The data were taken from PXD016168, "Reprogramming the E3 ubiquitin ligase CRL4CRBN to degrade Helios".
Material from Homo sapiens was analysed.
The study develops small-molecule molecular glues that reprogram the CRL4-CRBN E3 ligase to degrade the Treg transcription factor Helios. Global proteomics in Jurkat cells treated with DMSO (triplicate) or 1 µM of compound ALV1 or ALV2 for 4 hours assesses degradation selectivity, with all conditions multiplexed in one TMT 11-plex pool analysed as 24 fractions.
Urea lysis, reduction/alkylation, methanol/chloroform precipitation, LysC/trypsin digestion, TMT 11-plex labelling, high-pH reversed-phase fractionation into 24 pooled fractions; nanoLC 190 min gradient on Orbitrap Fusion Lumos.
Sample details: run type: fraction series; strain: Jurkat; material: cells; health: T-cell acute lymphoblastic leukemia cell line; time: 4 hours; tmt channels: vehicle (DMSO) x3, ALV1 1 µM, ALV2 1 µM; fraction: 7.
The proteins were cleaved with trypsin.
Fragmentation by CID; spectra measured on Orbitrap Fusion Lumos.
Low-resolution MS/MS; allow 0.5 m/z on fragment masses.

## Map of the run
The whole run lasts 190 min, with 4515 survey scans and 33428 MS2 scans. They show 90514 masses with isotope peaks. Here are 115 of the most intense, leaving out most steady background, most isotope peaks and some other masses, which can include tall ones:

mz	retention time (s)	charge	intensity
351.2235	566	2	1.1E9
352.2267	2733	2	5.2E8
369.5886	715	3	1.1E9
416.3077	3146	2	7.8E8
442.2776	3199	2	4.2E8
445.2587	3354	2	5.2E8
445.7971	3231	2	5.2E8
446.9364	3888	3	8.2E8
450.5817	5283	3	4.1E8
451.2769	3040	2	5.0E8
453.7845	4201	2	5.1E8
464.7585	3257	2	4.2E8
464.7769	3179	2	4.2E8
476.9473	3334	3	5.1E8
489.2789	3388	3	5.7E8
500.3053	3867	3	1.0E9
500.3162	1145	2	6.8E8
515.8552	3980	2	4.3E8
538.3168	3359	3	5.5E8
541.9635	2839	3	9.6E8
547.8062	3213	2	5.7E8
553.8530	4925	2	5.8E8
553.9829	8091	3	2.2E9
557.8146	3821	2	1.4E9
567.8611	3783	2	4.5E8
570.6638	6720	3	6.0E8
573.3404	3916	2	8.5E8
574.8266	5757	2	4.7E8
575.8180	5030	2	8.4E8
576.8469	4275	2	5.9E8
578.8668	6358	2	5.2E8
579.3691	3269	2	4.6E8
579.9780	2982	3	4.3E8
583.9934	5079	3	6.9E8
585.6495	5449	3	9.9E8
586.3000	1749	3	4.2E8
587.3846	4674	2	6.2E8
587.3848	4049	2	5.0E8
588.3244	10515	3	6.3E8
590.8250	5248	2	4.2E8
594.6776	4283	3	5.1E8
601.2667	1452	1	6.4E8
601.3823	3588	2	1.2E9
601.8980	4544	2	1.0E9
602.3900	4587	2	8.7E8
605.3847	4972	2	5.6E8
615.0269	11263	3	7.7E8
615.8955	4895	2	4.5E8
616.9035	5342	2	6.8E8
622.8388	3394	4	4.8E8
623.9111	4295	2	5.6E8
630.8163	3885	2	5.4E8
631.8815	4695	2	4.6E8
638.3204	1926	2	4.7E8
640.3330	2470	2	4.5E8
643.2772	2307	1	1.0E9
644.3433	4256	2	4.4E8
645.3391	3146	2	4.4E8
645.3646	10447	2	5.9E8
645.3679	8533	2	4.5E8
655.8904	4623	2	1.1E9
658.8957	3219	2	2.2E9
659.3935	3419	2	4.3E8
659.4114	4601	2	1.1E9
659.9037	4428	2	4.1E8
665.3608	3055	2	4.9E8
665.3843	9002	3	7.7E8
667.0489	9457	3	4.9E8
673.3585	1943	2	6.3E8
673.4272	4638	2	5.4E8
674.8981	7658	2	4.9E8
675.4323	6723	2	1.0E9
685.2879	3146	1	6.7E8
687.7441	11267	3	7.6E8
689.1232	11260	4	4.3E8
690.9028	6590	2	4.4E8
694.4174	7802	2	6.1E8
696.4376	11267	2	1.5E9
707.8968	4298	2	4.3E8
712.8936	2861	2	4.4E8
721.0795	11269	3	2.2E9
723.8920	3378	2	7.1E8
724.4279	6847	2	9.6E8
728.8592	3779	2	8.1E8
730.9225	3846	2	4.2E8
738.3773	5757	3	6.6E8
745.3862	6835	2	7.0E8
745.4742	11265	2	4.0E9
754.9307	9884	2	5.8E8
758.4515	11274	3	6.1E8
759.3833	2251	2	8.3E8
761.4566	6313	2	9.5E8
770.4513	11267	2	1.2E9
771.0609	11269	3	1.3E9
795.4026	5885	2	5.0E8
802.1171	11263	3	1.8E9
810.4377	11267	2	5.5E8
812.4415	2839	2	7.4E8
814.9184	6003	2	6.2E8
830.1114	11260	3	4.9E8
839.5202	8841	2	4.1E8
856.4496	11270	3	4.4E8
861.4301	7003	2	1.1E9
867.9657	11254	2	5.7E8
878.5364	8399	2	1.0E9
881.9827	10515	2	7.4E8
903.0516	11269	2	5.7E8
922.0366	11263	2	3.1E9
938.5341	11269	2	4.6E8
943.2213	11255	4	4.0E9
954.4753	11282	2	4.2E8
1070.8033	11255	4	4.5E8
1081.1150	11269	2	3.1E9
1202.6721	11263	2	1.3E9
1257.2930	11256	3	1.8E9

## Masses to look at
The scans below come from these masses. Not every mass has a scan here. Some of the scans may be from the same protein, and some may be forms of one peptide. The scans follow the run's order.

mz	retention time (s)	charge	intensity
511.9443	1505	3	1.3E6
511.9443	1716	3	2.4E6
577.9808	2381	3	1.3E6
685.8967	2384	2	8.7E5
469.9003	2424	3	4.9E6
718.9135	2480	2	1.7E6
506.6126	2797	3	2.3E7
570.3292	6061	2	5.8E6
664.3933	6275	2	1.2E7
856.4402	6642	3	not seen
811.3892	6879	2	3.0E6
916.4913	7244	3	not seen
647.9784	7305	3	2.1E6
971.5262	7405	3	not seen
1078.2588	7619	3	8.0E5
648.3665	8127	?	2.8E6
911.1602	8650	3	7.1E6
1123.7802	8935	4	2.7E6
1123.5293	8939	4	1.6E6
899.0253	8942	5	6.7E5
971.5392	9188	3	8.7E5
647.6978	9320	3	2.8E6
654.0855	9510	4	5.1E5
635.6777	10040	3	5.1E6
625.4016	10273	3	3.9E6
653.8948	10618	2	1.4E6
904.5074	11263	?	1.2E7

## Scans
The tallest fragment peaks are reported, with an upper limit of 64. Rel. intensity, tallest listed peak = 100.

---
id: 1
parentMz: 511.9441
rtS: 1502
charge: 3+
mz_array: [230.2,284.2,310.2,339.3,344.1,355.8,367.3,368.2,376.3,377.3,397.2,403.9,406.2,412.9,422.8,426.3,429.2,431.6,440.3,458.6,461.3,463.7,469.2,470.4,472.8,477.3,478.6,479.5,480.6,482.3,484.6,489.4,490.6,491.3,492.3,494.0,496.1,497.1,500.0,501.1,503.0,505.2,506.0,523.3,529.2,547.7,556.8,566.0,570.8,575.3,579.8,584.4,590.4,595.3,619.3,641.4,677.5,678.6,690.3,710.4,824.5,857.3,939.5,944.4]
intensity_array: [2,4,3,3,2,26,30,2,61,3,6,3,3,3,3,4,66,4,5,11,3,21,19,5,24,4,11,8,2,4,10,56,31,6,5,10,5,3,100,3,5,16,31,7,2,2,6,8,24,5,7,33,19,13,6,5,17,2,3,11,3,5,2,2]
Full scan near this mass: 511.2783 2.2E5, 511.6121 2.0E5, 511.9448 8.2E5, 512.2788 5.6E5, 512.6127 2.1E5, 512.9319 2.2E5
Identified fragments: y1 +K[+229.1629] 376.3, y2 +I 489.4, y3 +T 590.4, y4 +S 677.5, y5 +M[+15.9949] 824.5, y5^2+ 412.9, y6 +D 939.5, y8^2+ +PM 584.4, b1 +[+229.1629]-H 367.3, b3 +PM 595.3, b4 +D 710.4, b4^2+ 355.8, b5 +M[+15.9949] 857.3, b5^2+ 429.2, b6 +S 944.4, b6^2+ 472.8, b7^2+ +T 523.3, b8^2+ +I 579.8, b6-18^2+ 463.7, b8-18^2+ 570.8, precursor-18^3+ 506.0, b1 M+1 368.2, y1 M+1 377.3, y4 M+1 678.6
Best match: [+229.1629]-HPMDM[+15.9949]STIK[+229.1629] 0.99

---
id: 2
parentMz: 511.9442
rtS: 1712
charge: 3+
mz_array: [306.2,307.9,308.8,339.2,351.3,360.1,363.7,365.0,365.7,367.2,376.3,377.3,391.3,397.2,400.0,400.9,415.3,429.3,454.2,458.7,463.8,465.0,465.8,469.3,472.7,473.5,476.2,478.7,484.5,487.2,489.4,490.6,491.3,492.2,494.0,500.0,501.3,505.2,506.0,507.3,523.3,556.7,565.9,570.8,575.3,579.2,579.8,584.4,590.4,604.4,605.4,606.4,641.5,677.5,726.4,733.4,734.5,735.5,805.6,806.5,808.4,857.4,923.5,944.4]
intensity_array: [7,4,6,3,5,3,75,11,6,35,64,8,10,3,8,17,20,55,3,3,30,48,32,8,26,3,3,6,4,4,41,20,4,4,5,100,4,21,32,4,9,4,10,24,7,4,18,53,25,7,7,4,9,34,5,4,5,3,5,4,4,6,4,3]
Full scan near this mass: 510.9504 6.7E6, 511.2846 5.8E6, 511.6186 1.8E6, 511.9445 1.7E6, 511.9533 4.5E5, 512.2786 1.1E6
Same precursor as scan 1, but 4 min later. A modification may sit on another residue here, which would move the fragments between the two sites. Shared peaks include scan 1's b6^2+, b7^2+, b8^2+, y1, y2, y3, y4 and y8^2+.
Identified fragments: y1 +K[+229.1629] 376.3, y2 +I 489.4, y3 +T 590.4, y4 +S 677.5, y5 +M 808.4, y6 +D 923.5, y8^2+ +PM[+15.9949] 584.4, b1 +[+229.1629]-H 367.2, b3^2+ +PM[+15.9949] 306.2, b4 +D 726.4, b4^2+ 363.7, b5 +M 857.4, b5^2+ 429.3, b6 +S 944.4, b6^2+ 472.7, b7^2+ +T 523.3, b8^2+ +I 579.8, b6-18^2+ 463.8, b8-18^2+ 570.8, precursor-18^3+ 506.0, y1 M+1 377.3
Best match: [+229.1629]-HPM[+15.9949]DMSTIK[+229.1629] 0.99

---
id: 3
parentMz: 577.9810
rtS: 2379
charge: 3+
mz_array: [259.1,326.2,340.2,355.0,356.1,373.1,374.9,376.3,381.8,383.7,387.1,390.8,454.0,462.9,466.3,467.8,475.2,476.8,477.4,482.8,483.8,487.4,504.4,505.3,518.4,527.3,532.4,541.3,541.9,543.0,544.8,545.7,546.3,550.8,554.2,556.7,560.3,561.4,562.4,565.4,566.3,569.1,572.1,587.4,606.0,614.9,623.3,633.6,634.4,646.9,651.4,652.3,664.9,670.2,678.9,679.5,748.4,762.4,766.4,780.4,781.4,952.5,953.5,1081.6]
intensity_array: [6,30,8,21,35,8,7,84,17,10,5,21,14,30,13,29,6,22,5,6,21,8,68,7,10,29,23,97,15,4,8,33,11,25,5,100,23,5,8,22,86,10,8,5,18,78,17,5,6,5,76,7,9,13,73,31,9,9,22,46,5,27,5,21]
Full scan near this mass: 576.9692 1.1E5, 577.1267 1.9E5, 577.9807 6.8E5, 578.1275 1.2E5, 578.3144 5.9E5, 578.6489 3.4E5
Identified fragments: y1 +K[+229.1629] 376.3, y2 +Q 504.4, y3 +M[+15.9949] 651.4, y3^2+ 326.2, y4 +E 780.4, y4^2+ 390.8, y5^2+ +W 483.8, y6^2+ +S 527.3, b2 +[+229.1629]-HV 466.3, b3 +V 565.4, b4 +N 679.5, b4^2+ 340.2, b5 +S 766.4, b5^2+ 383.7, b6 +W 952.5, b6^2+ 476.8, b7 +E 1081.6, b7^2+ 541.3, b8^2+ +M[+15.9949] 614.9, b9^2+ +Q 678.9, y2-17 487.4, y4-18 762.4, y6-18^2+ 518.4, b5-18 748.4, b5-18^2+ 374.9, b6-18^2+ 467.8, b7-18^2+ 532.4, b8-18^2+ 606.0, precursor-18^3+ 572.1, y2 M+1 505.3, y3 M+1 652.3, y4 M+1 781.4, b6 M+1 953.5
Best match: [+229.1629]-HVVNSWEM[+15.9949]QK[+229.1629] 0.99

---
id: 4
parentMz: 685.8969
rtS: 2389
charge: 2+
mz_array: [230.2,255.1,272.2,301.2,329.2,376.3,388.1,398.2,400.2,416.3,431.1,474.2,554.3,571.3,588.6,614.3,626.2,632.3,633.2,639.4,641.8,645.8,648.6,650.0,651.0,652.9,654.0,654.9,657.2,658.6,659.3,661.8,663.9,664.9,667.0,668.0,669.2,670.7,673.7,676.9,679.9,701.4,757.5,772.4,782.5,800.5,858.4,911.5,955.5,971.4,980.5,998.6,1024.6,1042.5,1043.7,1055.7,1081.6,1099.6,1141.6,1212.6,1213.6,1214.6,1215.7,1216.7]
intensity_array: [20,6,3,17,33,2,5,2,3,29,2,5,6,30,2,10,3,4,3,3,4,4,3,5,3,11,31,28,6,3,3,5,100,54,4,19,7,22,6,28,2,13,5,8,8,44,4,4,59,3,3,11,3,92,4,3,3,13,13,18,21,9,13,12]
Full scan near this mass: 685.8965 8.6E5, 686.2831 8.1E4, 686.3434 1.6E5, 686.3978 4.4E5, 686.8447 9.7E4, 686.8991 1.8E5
Identified fragments: y2 +PR 272.2, y4 +TT 474.2, y5 +P 571.3, y7 +SV 757.5, y8 +T 858.4, y9 +P 955.5, y10 +S 1042.5, b1 +[+229.1629]-V 329.2, b2 +S 416.3, b4 +PT 614.3, b5 +S 701.4, b6 +V 800.5, b8 +PT 998.6, b9 +T 1099.6, y2-17 255.1, y5-17 554.3, y10-18 1024.6, b2-18 398.2, b6-18 782.5, b8-18 980.5, b9-18 1081.6, a1 301.2, a6 772.4, precursor-18^2+ 676.9, y10 M+1 1043.7
Best match: [+229.1629]-VSPTSVPTTPR 0.99

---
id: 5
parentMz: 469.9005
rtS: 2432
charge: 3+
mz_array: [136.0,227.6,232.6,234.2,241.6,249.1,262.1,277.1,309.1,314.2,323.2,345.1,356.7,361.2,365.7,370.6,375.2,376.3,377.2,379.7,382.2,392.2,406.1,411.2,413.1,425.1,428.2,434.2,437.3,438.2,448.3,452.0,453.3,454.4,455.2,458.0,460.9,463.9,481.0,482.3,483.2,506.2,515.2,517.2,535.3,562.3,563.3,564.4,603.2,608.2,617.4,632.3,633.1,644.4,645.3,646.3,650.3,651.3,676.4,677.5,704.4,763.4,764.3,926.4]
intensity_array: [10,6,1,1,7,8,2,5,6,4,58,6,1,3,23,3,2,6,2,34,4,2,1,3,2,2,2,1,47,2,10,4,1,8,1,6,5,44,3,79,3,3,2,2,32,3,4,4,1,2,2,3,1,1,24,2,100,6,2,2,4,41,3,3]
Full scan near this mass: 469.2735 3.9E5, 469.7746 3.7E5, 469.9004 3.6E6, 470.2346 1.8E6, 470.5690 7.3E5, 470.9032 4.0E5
Identified fragments: y2 +WR 361.2, y3 +S 448.3, y4 +S 535.3, y5 +D 650.3, y6 +L 763.4, y6^2+ 382.2, y7 +Y 926.4, b1 +[+229.1629]-D 345.1, b2 +H 482.3, b2^2+ 241.6, b3 +Y 645.3, b3^2+ 323.2, b4^2+ +L 379.7, b5^2+ +D 437.3, b6^2+ +S 481.0, y5-18 632.3, imm. Y 136.0, b2 M+1 483.2, y5-18 M+1 633.1, b3 M+1 646.3, y5 M+1 651.3, y6 M+1 764.3
Best match: [+229.1629]-DHYLDSSWR 0.99

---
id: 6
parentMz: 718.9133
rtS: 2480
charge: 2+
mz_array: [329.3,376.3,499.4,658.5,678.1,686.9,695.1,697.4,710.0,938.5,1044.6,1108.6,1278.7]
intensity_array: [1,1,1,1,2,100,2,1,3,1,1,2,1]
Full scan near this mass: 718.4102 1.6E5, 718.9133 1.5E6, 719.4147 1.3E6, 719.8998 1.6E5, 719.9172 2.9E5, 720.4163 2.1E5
Identified fragments: y1 +K[+229.1629] 376.3, y6 938.5, b1 +[+229.1629]-V 329.3, b3 +GL 499.4, b8-17 1044.6, precursor-18^2+ 710.0
Best match: [+229.1629]-VGLSEM[+15.9949]AQK[+229.1629] 0.90

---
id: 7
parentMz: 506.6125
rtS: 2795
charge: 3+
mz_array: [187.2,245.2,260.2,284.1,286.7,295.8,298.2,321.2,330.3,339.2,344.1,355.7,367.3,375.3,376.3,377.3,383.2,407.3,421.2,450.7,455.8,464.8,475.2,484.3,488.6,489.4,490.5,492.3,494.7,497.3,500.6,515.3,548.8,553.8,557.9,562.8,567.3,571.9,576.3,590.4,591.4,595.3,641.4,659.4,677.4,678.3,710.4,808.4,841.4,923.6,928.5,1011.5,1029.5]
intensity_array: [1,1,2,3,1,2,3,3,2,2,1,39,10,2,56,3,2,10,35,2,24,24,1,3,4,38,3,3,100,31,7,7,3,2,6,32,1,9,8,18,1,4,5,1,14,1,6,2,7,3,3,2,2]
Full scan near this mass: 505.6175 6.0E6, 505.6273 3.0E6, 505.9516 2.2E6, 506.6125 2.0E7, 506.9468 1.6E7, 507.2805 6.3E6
Compared with scan 1, the neutral mass is about 15.99 Da lighter. The peaks in common include that scan's b1, b3, b4, b4^2+, y1, y2, y3 and y4. Shifted by that mass, divided by the ion's charge: that scan's b5 to 841.4, b5^2+ to 421.2, b6 to 928.5, b6^2+ to 464.8, b7^2+ to 515.3.
Identified fragments: y1 +K[+229.1629] 376.3, y2 +I 489.4, y3 +T 590.4, y3^2+ 295.8, y4 +S 677.4, y5 +M 808.4, y6 +D 923.6, y8^2+ +PM 576.3, b1 +[+229.1629]-H 367.3, b3 +PM 595.3, b3^2+ 298.2, b4 +D 710.4, b4^2+ 355.7, b5 +M 841.4, b5^2+ 421.2, b6 +S 928.5, b6^2+ 464.8, b7 +T 1029.5, b7^2+ 515.3, b8^2+ +I 571.9, b6-18^2+ 455.8, b8-18^2+ 562.8, y1 M+1 377.3, y2 M+1 490.5, y3 M+1 591.4, y4 M+1 678.3
Best match: [+229.1629]-HPMDMSTIK[+229.1629] 0.99

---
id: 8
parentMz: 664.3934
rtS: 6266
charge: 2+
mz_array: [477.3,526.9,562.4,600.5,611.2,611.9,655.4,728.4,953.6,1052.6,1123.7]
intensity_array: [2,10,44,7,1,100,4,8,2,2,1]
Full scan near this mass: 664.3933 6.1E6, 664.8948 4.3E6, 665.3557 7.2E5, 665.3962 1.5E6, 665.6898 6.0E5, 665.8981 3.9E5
Identified fragments: y9 728.4, b4 600.5, b9 953.6, b10 +V 1052.6, b10^2+ 526.9, b11 +A 1123.7, precursor-18^2+ 655.4
Best match: [+229.1629]-LASVPAGGAVAVS 0.90

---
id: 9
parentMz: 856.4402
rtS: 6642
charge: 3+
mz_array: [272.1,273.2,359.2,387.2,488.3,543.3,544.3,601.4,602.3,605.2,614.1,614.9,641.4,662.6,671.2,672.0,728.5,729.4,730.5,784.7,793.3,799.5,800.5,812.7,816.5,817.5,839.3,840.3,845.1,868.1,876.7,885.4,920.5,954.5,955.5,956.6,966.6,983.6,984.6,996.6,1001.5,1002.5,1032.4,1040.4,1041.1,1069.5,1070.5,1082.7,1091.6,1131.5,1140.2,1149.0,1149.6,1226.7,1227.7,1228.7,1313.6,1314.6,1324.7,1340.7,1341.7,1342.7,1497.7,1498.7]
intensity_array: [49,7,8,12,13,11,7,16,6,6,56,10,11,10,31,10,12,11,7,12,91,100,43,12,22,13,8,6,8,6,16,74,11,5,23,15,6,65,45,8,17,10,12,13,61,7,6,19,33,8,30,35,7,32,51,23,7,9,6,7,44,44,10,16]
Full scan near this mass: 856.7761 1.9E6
Identified fragments: y2 +PR 272.1, y3 +D 387.2, y4 +T 488.3, y5 +I 601.4, y6 +Q 729.4, y7 +S 816.5, y9 +GQ 1001.5, y11 +PQ 1226.7, y11^2+ 614.1, y12 +N 1340.7, y14^2+ +PF 793.3, y16^2+ +PS 885.4, b4 641.4, b5 +S 728.5, b6 +A 799.5, b8 +PS 983.6, b10 +PF 1227.7, b11 +N 1341.7, b14^2+ +PQG 812.7, b15^2+ +Q 876.7, b18^2+ +SQI 1040.4, b20^2+ +TD 1149.0, b8-17 966.6, b11-17 1324.7, b11-18^2+ or y12-17^2+ 662.6, y12^2+ or b11^2+ 671.2, y5 M+1 602.3, y6 M+1 730.5, b6 M+1 800.5, y7 M+1 817.5, b8 M+1 984.6, y9 M+1 1002.5, b10 M+1 1228.7, b11 M+1 1342.7
Best match: [+229.1629]-PSLNSAPSPFNPQGQSQITDPR 0.99

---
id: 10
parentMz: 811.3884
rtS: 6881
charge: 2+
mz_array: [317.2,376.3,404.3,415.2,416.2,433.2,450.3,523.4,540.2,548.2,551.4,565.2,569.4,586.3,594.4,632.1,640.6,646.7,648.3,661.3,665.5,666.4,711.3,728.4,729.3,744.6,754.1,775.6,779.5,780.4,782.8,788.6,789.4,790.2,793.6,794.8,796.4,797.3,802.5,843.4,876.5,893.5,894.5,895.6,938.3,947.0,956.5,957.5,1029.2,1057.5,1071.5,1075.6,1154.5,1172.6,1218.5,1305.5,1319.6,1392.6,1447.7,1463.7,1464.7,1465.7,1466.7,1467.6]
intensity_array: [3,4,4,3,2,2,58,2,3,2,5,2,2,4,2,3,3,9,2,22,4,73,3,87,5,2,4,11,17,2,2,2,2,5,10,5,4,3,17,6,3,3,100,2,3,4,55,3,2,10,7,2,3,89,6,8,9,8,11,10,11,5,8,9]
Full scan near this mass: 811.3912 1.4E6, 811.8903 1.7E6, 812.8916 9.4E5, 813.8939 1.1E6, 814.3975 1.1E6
Identified fragments: y3 +FQR 450.3, y4 +D 565.2, y5 +Y 728.4, y6 +D 843.4, y7 +L 956.5, y8 +D 1071.5, y9 +F 1218.5, y10 +S 1305.5, b1 +[+229.1629]-S 317.2, b2 +S 404.3, b3 +F 551.4, b4 +D 666.4, b5 +L 779.5, b6 +D 894.5, b7 +Y 1057.5, b8 +D 1172.6, b9 +F 1319.6, b10 +Q 1447.7, y3-17 433.2, y4-17 548.2, y5-17 711.3, b4-18 648.3, b6-18 876.5, b8-18 1154.5, a2 376.3, a3 523.4, precursor-18^2+ 802.5, y5 M+1 729.3, b5 M+1 780.4, b6 M+1 895.6, y7 M+1 957.5
Best match: [+229.1629]-SSFDLDYDFQR 0.99

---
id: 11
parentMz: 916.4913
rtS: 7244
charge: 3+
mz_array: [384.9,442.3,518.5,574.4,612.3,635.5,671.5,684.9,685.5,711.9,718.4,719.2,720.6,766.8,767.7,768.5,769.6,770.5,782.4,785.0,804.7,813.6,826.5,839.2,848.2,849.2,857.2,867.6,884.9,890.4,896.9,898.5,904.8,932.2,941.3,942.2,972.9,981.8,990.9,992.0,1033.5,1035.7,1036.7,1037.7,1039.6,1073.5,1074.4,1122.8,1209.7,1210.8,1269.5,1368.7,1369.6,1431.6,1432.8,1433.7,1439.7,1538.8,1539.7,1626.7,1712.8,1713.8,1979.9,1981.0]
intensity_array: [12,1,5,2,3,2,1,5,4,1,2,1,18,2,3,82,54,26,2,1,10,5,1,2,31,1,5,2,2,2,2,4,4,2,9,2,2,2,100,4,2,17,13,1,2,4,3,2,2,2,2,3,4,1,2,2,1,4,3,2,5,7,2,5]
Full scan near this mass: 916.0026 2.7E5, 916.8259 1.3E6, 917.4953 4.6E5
Identified fragments: y3 +PTK[+229.1629] 574.4, y5 +PP 768.5, y5^2+ 384.9, y6 +V 867.6, y8 +PA 1035.7, y8^2+ 518.5, y9 +S 1122.8, y10 +S 1209.7, b7 1073.5, b9 +PV 1269.5, b10 +V 1368.7, b10^2+ 684.9, b11 +A 1439.7, b11^2+ 720.6, b12 +V 1538.8, b13^2+ +S 813.6, b14 +S 1712.8, b14^2+ 857.2, b16^2+ +PA 941.3, b17 +V 1979.9, b17^2+ 990.9, b13-18^2+ 804.7, b14-18^2+ 848.2, y8 M+1 1036.7, b7 M+1 1074.4, b12 M+1 1539.7, b14 M+1 1713.8
Best match: [+229.1629]-M[+15.9949]PDEPEEPVVAVSSPAVPPPTK[+229.1629] 0.99

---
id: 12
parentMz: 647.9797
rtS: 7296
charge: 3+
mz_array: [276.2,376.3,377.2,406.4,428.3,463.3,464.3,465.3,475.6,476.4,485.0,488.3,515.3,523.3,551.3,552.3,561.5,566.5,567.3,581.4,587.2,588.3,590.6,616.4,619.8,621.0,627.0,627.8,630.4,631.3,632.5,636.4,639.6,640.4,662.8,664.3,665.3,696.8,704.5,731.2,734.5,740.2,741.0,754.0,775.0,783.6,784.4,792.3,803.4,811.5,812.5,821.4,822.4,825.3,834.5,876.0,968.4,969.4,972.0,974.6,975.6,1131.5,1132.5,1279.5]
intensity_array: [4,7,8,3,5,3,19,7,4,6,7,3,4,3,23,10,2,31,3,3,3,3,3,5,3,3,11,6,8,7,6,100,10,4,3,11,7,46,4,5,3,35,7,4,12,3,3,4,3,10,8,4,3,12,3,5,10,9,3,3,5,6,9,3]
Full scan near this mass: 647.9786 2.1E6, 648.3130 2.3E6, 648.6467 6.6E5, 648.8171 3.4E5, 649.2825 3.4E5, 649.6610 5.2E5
Identified fragments: y2 +TR 276.2, y3 +T 377.2, y4 +S 464.3, y5 +S 551.3, y6 +I 664.3, y7 +F 811.5, y7^2+ 406.4, y8 +Y 974.6, y9^2+ +F 561.5, b5 821.4, b6 +F 968.4, b7 +Y 1131.5, b7^2+ 566.5, b8^2+ +F 639.6, b9^2+ +I 696.8, b10^2+ +S 740.2, b5-18 803.4, a2 476.4, y4 M+1 465.3, y5 M+1 552.3, y6 M+1 665.3, b5 M+1 822.4
Best match: [+229.1629]-C[+57.0215]NTDTFYFISSTTR 0.99

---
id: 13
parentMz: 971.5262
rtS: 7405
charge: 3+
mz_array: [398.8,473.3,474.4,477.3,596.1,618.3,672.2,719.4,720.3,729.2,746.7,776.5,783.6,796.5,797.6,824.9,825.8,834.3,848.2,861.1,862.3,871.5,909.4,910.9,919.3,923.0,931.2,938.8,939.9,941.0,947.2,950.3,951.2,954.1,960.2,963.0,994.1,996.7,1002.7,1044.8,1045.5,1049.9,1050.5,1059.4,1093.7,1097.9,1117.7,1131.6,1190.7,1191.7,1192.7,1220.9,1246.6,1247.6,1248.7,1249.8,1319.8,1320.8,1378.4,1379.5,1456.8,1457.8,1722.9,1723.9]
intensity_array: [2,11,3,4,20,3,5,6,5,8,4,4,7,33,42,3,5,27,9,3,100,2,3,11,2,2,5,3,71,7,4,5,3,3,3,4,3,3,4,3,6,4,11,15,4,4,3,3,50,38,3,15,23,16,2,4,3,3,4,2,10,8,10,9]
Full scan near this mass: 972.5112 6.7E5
Identified fragments: y2 +PK[+229.1629] 473.3, y5 +PPE 796.5, y5^2+ 398.8, y6 +L 909.4, y7 +S 996.7, y8 +P 1093.7, y9 +P 1190.7, y9^2+ 596.1, y10 +E 1319.8, y13^2+ +PIH 834.3, b4 618.3, b5 +T 719.4, b9 1131.6, b10 +D 1246.6, b13^2+ +PIH 797.6, b14 +E 1722.9, b14^2+ 862.3, b15^2+ +P 910.9, b17^2+ +PS 1002.7, b18^2+ +L 1059.4, b21^2+ +PPE 1220.9, y12-18^2+ 776.5, b18-18^2+ or b18-17^2+ 1050.5, y11 or b12 1456.8, y2 M+1 474.4, y9 M+1 1191.7, b10 M+1 1247.6, y10 M+1 1320.8, b14 M+1 1723.9
Best match: [+229.1629]-ADTTTPTTIDPIHEPPSLPPEPK[+229.1629] 0.99

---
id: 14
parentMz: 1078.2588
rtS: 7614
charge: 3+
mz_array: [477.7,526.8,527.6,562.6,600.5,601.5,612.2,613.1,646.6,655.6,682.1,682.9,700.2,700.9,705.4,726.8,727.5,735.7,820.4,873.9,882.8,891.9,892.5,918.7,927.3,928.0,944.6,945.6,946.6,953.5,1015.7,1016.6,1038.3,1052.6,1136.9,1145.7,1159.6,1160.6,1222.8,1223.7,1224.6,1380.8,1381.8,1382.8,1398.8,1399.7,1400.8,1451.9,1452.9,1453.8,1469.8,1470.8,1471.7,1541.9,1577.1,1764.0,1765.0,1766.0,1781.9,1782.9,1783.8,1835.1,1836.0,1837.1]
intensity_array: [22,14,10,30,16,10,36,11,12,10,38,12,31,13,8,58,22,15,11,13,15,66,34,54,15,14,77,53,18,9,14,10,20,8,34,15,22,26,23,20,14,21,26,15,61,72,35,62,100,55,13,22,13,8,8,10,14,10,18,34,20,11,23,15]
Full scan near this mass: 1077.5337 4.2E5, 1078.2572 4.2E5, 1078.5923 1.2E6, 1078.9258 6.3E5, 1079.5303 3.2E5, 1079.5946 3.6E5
Identified fragments: y4 705.4, y7 +PAA 944.6, y8 +A 1015.7, y10 +GS 1159.6, y13 +PAA 1398.8, y13^2+ 700.2, y14 +A 1469.8, y18 1781.9, y18^2+ 891.9, y19^2+ +A 927.3, b4 600.5, b10 1052.6, b12 +AV 1222.8, b13^2+ +S 655.6, b14 +A 1380.8, b15 +A 1451.9, b19 1764.0, b20 +A 1835.1, y13-17 1381.8, b9 or y20-18^2+ 953.5, y7 M+1 945.6, y8 M+1 1016.6, b12 M+1 1223.7, y13-17 M+1 1382.8
Best match: [+229.1629]-LASVPAGGAVAVSAAPGSAAPAAGSAPAAAEEK[+229.1629] 0.90

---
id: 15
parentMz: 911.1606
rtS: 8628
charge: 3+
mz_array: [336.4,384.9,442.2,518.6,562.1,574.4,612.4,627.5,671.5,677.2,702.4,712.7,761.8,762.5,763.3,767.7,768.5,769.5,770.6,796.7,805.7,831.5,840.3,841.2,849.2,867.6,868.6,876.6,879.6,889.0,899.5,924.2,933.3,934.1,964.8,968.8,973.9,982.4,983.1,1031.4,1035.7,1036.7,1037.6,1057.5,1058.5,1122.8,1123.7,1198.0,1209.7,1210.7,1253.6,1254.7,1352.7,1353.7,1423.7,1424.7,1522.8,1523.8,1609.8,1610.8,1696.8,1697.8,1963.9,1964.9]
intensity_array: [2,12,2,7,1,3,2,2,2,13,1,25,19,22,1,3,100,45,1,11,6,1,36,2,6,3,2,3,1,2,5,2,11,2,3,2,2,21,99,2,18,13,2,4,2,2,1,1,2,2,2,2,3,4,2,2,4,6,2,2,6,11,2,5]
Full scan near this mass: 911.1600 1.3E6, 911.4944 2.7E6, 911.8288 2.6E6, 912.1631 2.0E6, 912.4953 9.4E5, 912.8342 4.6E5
Against scan 11, the neutral mass is about 15.99 Da lighter. Shared peaks include scan 11's y3, y5, y5^2+, y6, y8, y8^2+ and y10. Moved by the same mass, divided by the ion's charge: that scan's b7 to 1057.5, b9 to 1253.6, b10 to 1352.7, b10^2+ to 677.2, b11 to 1423.7.
Identified fragments: y3 +PTK[+229.1629] 574.4, y4 +P 671.5, y5 +P 768.5, y5^2+ 384.9, y6 +V 867.6, y8 +PA 1035.7, y8^2+ 518.6, y10 +SS 1209.7, b7 1057.5, b9 +PV 1253.6, b10 +V 1352.7, b10^2+ 677.2, b11 +A 1423.7, b11^2+ 712.7, b12 +V 1522.8, b12^2+ 761.8, b13 +S 1609.8, b14 +S 1696.8, b14^2+ 849.2, b16^2+ +PA 933.3, b17 +V 1963.9, b17^2+ 982.4, b13-18^2+ 796.7, b14-18^2+ 840.3, b16-18^2+ 924.2, y5 M+1 769.5, y6 M+1 868.6, y8 M+1 1036.7, b7 M+1 1058.5, y10 M+1 1210.7, b9 M+1 1254.7, b11 M+1 1424.7
Best match: [+229.1629]-MPDEPEEPVVAVSSPAVPPPTK[+229.1629] 0.99

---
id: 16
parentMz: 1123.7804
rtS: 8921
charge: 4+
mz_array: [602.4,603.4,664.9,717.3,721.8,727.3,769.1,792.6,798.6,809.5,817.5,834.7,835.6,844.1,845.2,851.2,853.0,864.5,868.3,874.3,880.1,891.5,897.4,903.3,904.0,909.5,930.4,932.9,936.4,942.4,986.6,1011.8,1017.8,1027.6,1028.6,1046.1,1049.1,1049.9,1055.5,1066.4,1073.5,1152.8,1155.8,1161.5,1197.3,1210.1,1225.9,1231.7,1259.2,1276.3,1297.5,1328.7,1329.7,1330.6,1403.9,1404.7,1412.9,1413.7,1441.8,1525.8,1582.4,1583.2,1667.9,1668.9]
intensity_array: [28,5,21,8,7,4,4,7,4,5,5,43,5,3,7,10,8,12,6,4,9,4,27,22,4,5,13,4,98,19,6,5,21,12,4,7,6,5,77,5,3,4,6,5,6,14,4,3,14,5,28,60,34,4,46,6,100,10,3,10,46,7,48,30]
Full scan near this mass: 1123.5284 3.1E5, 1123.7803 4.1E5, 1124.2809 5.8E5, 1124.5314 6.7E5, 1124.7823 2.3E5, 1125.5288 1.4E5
Identified fragments: y3 +PEK[+229.1629] 602.4, y4 +D 717.3, y5 +F 864.5, y6 +Y 1027.6, y8 +GF 1231.7, y9 +P 1328.7, y9^2+ 664.9, y10 +L 1441.8, y12 +PE 1667.9, y12^2+ 834.7, b14^2+ 809.5, b15^2+ +S 853.0, b22^2+ 1161.5, b23^2+ +A 1197.3, b25^2+ +GT 1276.3, b25^3+ 851.2, b26^3+ +S 880.1, b28^2+ +SV 1412.9, b28^3+ 942.4, b30^2+ +PE 1525.8, b30^3+ 1017.8, b31^2+ +L 1582.4, b31^3+ 1055.5, b35^3+ 1210.1, b36^3+ +F 1259.2, b37^3+ +D 1297.5, b20-18^2+ 1073.5, b28-18^2+ 1403.9, y3 M+1 603.4, y6 M+1 1028.6, y9 M+1 1329.7, y12 M+1 1668.9
Best match: [+229.1629]-AAQPAHDSGHGDDESPSTSSGTAGTSSVPELPGFYFDPEK[+229.1629] with an M+1 precursor 0.90

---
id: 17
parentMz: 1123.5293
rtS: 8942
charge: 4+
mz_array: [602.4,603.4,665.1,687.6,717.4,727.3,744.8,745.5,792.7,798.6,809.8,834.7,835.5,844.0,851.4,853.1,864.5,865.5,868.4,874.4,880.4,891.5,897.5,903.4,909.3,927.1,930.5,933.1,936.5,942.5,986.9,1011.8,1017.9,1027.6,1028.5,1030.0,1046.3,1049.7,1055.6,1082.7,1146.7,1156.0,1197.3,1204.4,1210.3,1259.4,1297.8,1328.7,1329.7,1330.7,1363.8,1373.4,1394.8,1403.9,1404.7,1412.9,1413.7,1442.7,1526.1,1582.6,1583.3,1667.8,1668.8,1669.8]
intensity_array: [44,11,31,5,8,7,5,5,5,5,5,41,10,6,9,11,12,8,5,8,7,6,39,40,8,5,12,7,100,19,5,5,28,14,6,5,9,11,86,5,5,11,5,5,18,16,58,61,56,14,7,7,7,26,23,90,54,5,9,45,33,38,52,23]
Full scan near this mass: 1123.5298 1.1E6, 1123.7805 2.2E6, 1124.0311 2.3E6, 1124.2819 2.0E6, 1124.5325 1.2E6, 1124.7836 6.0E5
Identified fragments: y3 +PEK[+229.1629] 602.4, y4 +D 717.4, y5 +F 864.5, y6 +Y 1027.6, y9 +PGF 1328.7, y9^2+ 665.1, y12 +PEL 1667.8, y12^2+ 834.7, b12^2+ 687.6, b13^2+ +D 744.8, b15^2+ +ES 853.1, b20^2+ 1082.7, b23^2+ +GTA 1197.3, b23^3+ 798.6, b25^3+ +GT 851.4, b27^3+ +SS 909.3, b28^2+ +V 1412.9, b28^3+ 942.5, b30^2+ +PE 1526.1, b30^3+ 1017.9, b31^2+ +L 1582.6, b35^3+ 1210.3, b28-18^2+ 1403.9, y3 M+1 603.4, y5 M+1 865.5, y6 M+1 1028.5, y9 M+1 1329.7
Best match: [+229.1629]-AAQPAHDSGHGDDESPSTSSGTAGTSSVPELPGFYFDPEK[+229.1629] 0.90

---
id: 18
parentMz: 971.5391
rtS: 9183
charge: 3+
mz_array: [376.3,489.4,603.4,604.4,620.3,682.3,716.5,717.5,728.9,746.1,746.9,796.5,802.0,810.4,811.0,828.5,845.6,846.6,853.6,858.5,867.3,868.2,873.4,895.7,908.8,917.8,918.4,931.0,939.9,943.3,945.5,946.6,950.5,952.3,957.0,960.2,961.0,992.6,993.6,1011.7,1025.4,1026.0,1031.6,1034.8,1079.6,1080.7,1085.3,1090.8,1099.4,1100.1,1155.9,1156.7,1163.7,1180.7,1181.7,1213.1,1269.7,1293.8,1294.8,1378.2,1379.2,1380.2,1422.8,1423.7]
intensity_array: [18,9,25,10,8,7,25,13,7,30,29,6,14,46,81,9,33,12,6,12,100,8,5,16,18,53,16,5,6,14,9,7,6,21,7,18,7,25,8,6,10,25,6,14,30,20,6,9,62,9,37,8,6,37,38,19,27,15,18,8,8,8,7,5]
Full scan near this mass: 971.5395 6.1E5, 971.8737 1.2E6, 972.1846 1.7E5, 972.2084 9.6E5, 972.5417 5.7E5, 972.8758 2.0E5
Identified fragments: y1 +K[+229.1629] 376.3, y2 +L 489.4, y3 +N 603.4, y4 +I 716.5, y5 +E 845.6, y6 +F 992.6, y7 +S 1079.6, y8 +T 1180.7, y9 +I 1293.8, y10 +E 1422.8, b5 1031.6, b9^2+ 746.1, b10^2+ +E 810.4, b11^2+ +I 867.3, b12^2+ +T 917.8, b14^2+ +SF 1034.8, b15^2+ +E 1099.4, b16^2+ +I 1155.9, b17^2+ +N 1213.1, y5-17 828.5, y3 M+1 604.4, y4 M+1 717.5, y5 M+1 846.6, y6 M+1 993.6, y7 M+1 1080.7, y10 M+1 1423.7
Best match: [+229.1629]-K[+229.1629]IETTGC[+57.0215]NQEITSFEINLK[+229.1629] 0.99

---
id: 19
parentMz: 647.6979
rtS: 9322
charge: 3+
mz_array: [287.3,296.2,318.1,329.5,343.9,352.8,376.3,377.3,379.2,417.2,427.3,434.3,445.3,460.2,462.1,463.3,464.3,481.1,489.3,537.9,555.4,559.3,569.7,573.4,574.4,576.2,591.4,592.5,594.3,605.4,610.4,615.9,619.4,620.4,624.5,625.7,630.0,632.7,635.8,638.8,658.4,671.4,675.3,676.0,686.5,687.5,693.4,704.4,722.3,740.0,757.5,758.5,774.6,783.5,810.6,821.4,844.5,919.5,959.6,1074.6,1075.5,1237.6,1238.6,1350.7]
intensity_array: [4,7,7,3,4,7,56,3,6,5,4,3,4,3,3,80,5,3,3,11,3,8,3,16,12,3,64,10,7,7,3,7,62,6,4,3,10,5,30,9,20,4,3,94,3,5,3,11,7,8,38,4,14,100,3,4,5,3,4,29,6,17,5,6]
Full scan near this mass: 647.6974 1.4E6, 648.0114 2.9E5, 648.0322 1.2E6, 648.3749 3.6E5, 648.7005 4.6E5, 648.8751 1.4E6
Identified fragments: y1 +K[+229.1629] 376.3, y2 +S 463.3, y3 +Q 591.4, y3^2+ 296.2, y4 +L 704.4, y4^2+ 352.8, y5^2+ +Y 434.3, b2 +[+229.1629]-MV 460.2, b3 +V 559.3, b4 +V 658.4, b5 +V 757.5, b6 +S 844.5, b7 +D 959.6, b8 +D 1074.6, b8^2+ 537.9, b9 +Y 1237.6, b9^2+ 619.4, b10 +L 1350.7, b10^2+ 676.0, b11^2+ +Q 740.0, b12^2+ +S 783.5, y2-18 445.3, y3-18 573.4, y4-18 686.5, b9-18^2+ 610.4, b12-18^2+ 774.6, y1 M+1 377.3, y2 M+1 464.3, y3 M+1 592.5, b5 M+1 758.5, b8 M+1 1075.5, b9 M+1 1238.6
Best match: [+229.1629]-MVVVVSDDYLQSK[+229.1629] 0.99

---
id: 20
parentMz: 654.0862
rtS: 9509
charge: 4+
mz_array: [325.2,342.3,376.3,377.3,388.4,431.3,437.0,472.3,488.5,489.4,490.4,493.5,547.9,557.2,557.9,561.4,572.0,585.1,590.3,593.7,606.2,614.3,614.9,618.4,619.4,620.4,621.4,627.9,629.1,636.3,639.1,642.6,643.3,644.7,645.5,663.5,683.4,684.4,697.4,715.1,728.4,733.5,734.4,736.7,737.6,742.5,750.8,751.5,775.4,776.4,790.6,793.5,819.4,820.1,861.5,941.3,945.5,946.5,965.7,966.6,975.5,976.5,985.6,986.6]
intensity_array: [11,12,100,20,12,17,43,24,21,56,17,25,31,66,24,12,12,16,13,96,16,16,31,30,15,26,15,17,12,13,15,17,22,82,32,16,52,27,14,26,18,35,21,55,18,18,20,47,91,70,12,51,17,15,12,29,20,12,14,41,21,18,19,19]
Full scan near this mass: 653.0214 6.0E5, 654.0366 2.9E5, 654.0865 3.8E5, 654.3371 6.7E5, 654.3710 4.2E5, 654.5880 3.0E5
Identified fragments: y4 472.3, y6 +PN 683.4, y8 +FD 945.5, y14^2+ 819.4, y16^2+ +GW 941.3, b4 620.4, b5 +I 733.5, b9^2+ 639.1, b11^2+ +SH 750.8, b15^3+ 644.7, y10^2+ or b13^3+ 557.2, b6 or b12-18^2+ 790.6, y6 M+1 684.4, b5 M+1 734.4, y8 M+1 946.5
Best match: [+229.1629]-GFSVIGWYHSHPAFDPNPSLR 0.99

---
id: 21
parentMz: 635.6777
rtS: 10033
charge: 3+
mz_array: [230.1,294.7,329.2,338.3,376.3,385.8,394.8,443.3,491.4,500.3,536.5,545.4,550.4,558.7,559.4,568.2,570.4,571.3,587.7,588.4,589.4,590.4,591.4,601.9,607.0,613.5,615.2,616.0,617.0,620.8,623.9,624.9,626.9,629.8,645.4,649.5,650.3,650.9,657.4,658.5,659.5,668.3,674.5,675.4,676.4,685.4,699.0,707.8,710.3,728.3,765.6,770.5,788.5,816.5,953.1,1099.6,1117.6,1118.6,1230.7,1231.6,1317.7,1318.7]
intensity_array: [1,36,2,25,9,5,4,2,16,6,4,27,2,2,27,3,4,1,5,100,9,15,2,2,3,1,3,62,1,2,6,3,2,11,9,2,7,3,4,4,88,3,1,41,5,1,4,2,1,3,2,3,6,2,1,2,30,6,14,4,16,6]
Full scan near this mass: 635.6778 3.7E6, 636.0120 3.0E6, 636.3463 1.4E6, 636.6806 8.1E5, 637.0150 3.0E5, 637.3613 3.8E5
Identified fragments: y1 +K[+229.1629] 376.3, y2 +D 491.4, y3 +P 588.4, y3^2+ 294.7, y4 +S 675.4, y4^2+ 338.3, y5 +L 788.5, y5^2+ 394.8, y8^2+ +N[-17.0265]GF 545.4, b2 +[+229.1629]-VN 443.3, b3 +F 590.4, b5 +PE 816.5, b8 +N[-17.0265]GF 1117.6, b8^2+ 559.4, b9 +L 1230.7, b9^2+ 616.0, b10 +S 1317.7, b10^2+ 659.5, b11^2+ +P 707.8, y3-18 570.4, y4-18 657.4, y5-18 770.5, y8-18^2+ 536.5, b9-18^2+ 607.0, b11-18^2+ 699.0, precursor-18^3+ 629.8, y3-18 M+1 571.3, y3 M+1 589.4, b3 M+1 591.4, y4 M+1 676.4, b8 M+1 1118.6, b9 M+1 1231.6, b10 M+1 1318.7
Best match: [+229.1629]-VNFPEN[-17.0265]GFLSPDK[+229.1629] 0.70

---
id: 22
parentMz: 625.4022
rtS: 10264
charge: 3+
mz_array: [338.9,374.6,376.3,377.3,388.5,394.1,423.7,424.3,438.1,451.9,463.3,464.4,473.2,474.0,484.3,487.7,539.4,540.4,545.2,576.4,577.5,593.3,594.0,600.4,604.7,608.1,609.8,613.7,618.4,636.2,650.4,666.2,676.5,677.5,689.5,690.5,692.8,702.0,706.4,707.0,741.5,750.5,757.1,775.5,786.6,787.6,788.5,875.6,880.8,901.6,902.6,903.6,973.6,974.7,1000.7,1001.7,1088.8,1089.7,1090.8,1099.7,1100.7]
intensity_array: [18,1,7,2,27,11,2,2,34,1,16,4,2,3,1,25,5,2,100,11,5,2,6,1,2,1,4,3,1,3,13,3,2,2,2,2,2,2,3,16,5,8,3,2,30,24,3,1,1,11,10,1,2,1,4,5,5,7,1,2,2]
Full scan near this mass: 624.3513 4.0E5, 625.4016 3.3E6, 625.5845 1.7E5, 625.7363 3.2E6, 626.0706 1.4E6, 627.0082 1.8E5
Identified fragments: y1 +K[+229.1629] 376.3, y2 +S 463.3, y3 +L 576.4, y4 +I 689.5, y5 +P 786.6, y5^2+ 394.1, y6 +D 901.6, y7 +V 1000.7, y8 +V 1099.7, b3 +[+229.1629]-LPV 539.4, b4 +H 676.5, b4^2+ 338.9, b5 +V 775.5, b5^2+ 388.5, b6^2+ +V 438.1, b7 +V 973.6, b7^2+ 487.7, b8 +D 1088.8, b8^2+ 545.2, b9^2+ +P 593.3, b10^2+ +I 650.4, b11^2+ +L 706.4, y1 M+1 377.3, y2 M+1 464.4, b3 M+1 540.4, y3 M+1 577.5
Best match: [+229.1629]-LPVHVVVDPILSK[+229.1629] 0.99

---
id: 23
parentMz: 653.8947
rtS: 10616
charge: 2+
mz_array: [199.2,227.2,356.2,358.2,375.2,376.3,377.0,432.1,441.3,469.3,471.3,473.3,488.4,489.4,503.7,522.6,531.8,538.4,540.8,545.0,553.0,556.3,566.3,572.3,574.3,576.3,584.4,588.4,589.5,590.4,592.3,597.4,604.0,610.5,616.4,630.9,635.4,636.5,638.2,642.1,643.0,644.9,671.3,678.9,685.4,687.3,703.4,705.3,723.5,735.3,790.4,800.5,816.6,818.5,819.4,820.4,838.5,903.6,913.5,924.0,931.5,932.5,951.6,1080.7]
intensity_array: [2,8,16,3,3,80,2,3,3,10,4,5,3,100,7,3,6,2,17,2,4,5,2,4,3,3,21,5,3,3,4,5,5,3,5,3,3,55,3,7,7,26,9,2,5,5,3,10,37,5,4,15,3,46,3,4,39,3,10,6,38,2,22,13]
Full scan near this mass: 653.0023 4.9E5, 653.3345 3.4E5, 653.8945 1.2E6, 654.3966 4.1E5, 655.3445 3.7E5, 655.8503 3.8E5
Identified fragments: y1 +K[+229.1629] 376.3, y2 +L 489.4, y3 +F 636.5, y4 +S 723.5, y5 +D 838.5, y6 +L 951.6, y7 +E 1080.7, y7^2+ 540.8, y8^2+ +L 597.4, b2 +LL 227.2, b3 +E 356.2, b4 +L 469.3, b5 +D 584.4, b6 +S 671.3, b7 +F 818.5, b8 +L 931.5, y1-18 358.2, y5-18 820.4, b5-18 566.3, b7-18 800.5, b8-18 913.5, a2 199.2, a4 441.3, a5 556.3, a7 790.4, a8 903.6, precursor-18^2+ 644.9, b7 M+1 819.4, b8 M+1 932.5
Best match: LLELDSFLK[+229.1629] 0.99

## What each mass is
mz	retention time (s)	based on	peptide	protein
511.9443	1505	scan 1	[+229.1629]-HPMDM[+15.9949]STIK[+229.1629]	BRD4
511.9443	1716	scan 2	[+229.1629]-HPM[+15.9949]DMSTIK[+229.1629]	BRD4
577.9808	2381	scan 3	[+229.1629]-HVVNSWEM[+15.9949]QK[+229.1629]	TCHP
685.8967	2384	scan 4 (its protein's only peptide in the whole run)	[+229.1629]-VSPTSVPTTPR	SREBF2 (rests on one peptide)
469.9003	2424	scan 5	[+229.1629]-DHYLDSSWR	MYSM1
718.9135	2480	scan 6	[+229.1629]-VGLSEM[+15.9949]AQK[+229.1629]	AFG2A
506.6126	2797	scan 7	[+229.1629]-HPMDMSTIK[+229.1629]	BRD4
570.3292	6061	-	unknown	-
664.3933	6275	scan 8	[+229.1629]-LASVPAGGAVAVS	RPLP2
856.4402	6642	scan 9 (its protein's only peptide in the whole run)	[+229.1629]-PSLNSAPSPFNPQGQSQITDPR	RUNX2 (or a close relative) (rests on one peptide)
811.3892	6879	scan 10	[+229.1629]-SSFDLDYDFQR	HNRNPC
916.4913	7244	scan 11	[+229.1629]-M[+15.9949]PDEPEEPVVAVSSPAVPPPTK[+229.1629]	BRD4
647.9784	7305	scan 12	[+229.1629]-C[+57.0215]NTDTFYFISSTTR	AFG2A
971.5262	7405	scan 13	[+229.1629]-ADTTTPTTIDPIHEPPSLPPEPK[+229.1629]	BRD4
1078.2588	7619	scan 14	[+229.1629]-LASVPAGGAVAVSAAPGSAAPAAGSAPAAAEEK[+229.1629]	RPLP2
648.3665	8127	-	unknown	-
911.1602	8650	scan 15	[+229.1629]-MPDEPEEPVVAVSSPAVPPPTK[+229.1629]	BRD4
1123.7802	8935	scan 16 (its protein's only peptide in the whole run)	[+229.1629]-AAQPAHDSGHGDDESPSTSSGTAGTSSVPELPGFYFDPEK[+229.1629] with an M+1 precursor	DCAF4 (rests on one peptide)
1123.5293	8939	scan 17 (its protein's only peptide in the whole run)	[+229.1629]-AAQPAHDSGHGDDESPSTSSGTAGTSSVPELPGFYFDPEK[+229.1629]	DCAF4 (rests on one peptide)
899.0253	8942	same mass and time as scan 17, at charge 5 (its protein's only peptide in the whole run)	[+229.1629]-AAQPAHDSGHGDDESPSTSSGTAGTSSVPELPGFYFDPEK[+229.1629]	DCAF4 (rests on one peptide)
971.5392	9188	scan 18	[+229.1629]-K[+229.1629]IETTGC[+57.0215]NQEITSFEINLK[+229.1629]	QTRT2
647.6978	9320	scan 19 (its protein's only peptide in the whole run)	[+229.1629]-MVVVVSDDYLQSK[+229.1629]	MYD88 (rests on one peptide)
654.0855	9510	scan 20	[+229.1629]-GFSVIGWYHSHPAFDPNPSLR	MYSM1
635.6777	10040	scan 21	[+229.1629]-VNFPEN[-17.0265]GFLSPDK[+229.1629] (uncertain)	DNAJA1, if the peptide is right
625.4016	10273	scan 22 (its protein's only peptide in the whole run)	[+229.1629]-LPVHVVVDPILSK[+229.1629]	RAD54L (rests on one peptide)
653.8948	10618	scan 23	LLELDSFLK[+229.1629]	PSME3
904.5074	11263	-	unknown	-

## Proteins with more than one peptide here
- Scans 1, 2, 7, 11, 13 and 15: 3 peptides of Bromodomain-containing protein 4 (BRD4, O60885). These scans cover residues 292-314, 396-404 and 457-478 of its 1362 residues.
- Scans 5 and 20: 2 peptides of Deubiquitinase MYSM1 (MYSM1, Q5VVJ2). These scans cover residues 35-43 and 648-668 of its 828 residues.
- Scans 6 and 12: 2 peptides of ATPase family gene 2 protein homolog A (AFG2A, Q8NB90). These scans cover residues 111-119 and 318-331 of its 893 residues.
- Scans 8 and 14: 2 peptides of Large ribosomal subunit protein P2 (RPLP2, P05387). These scans cover residues 62-94 of its 115 residues.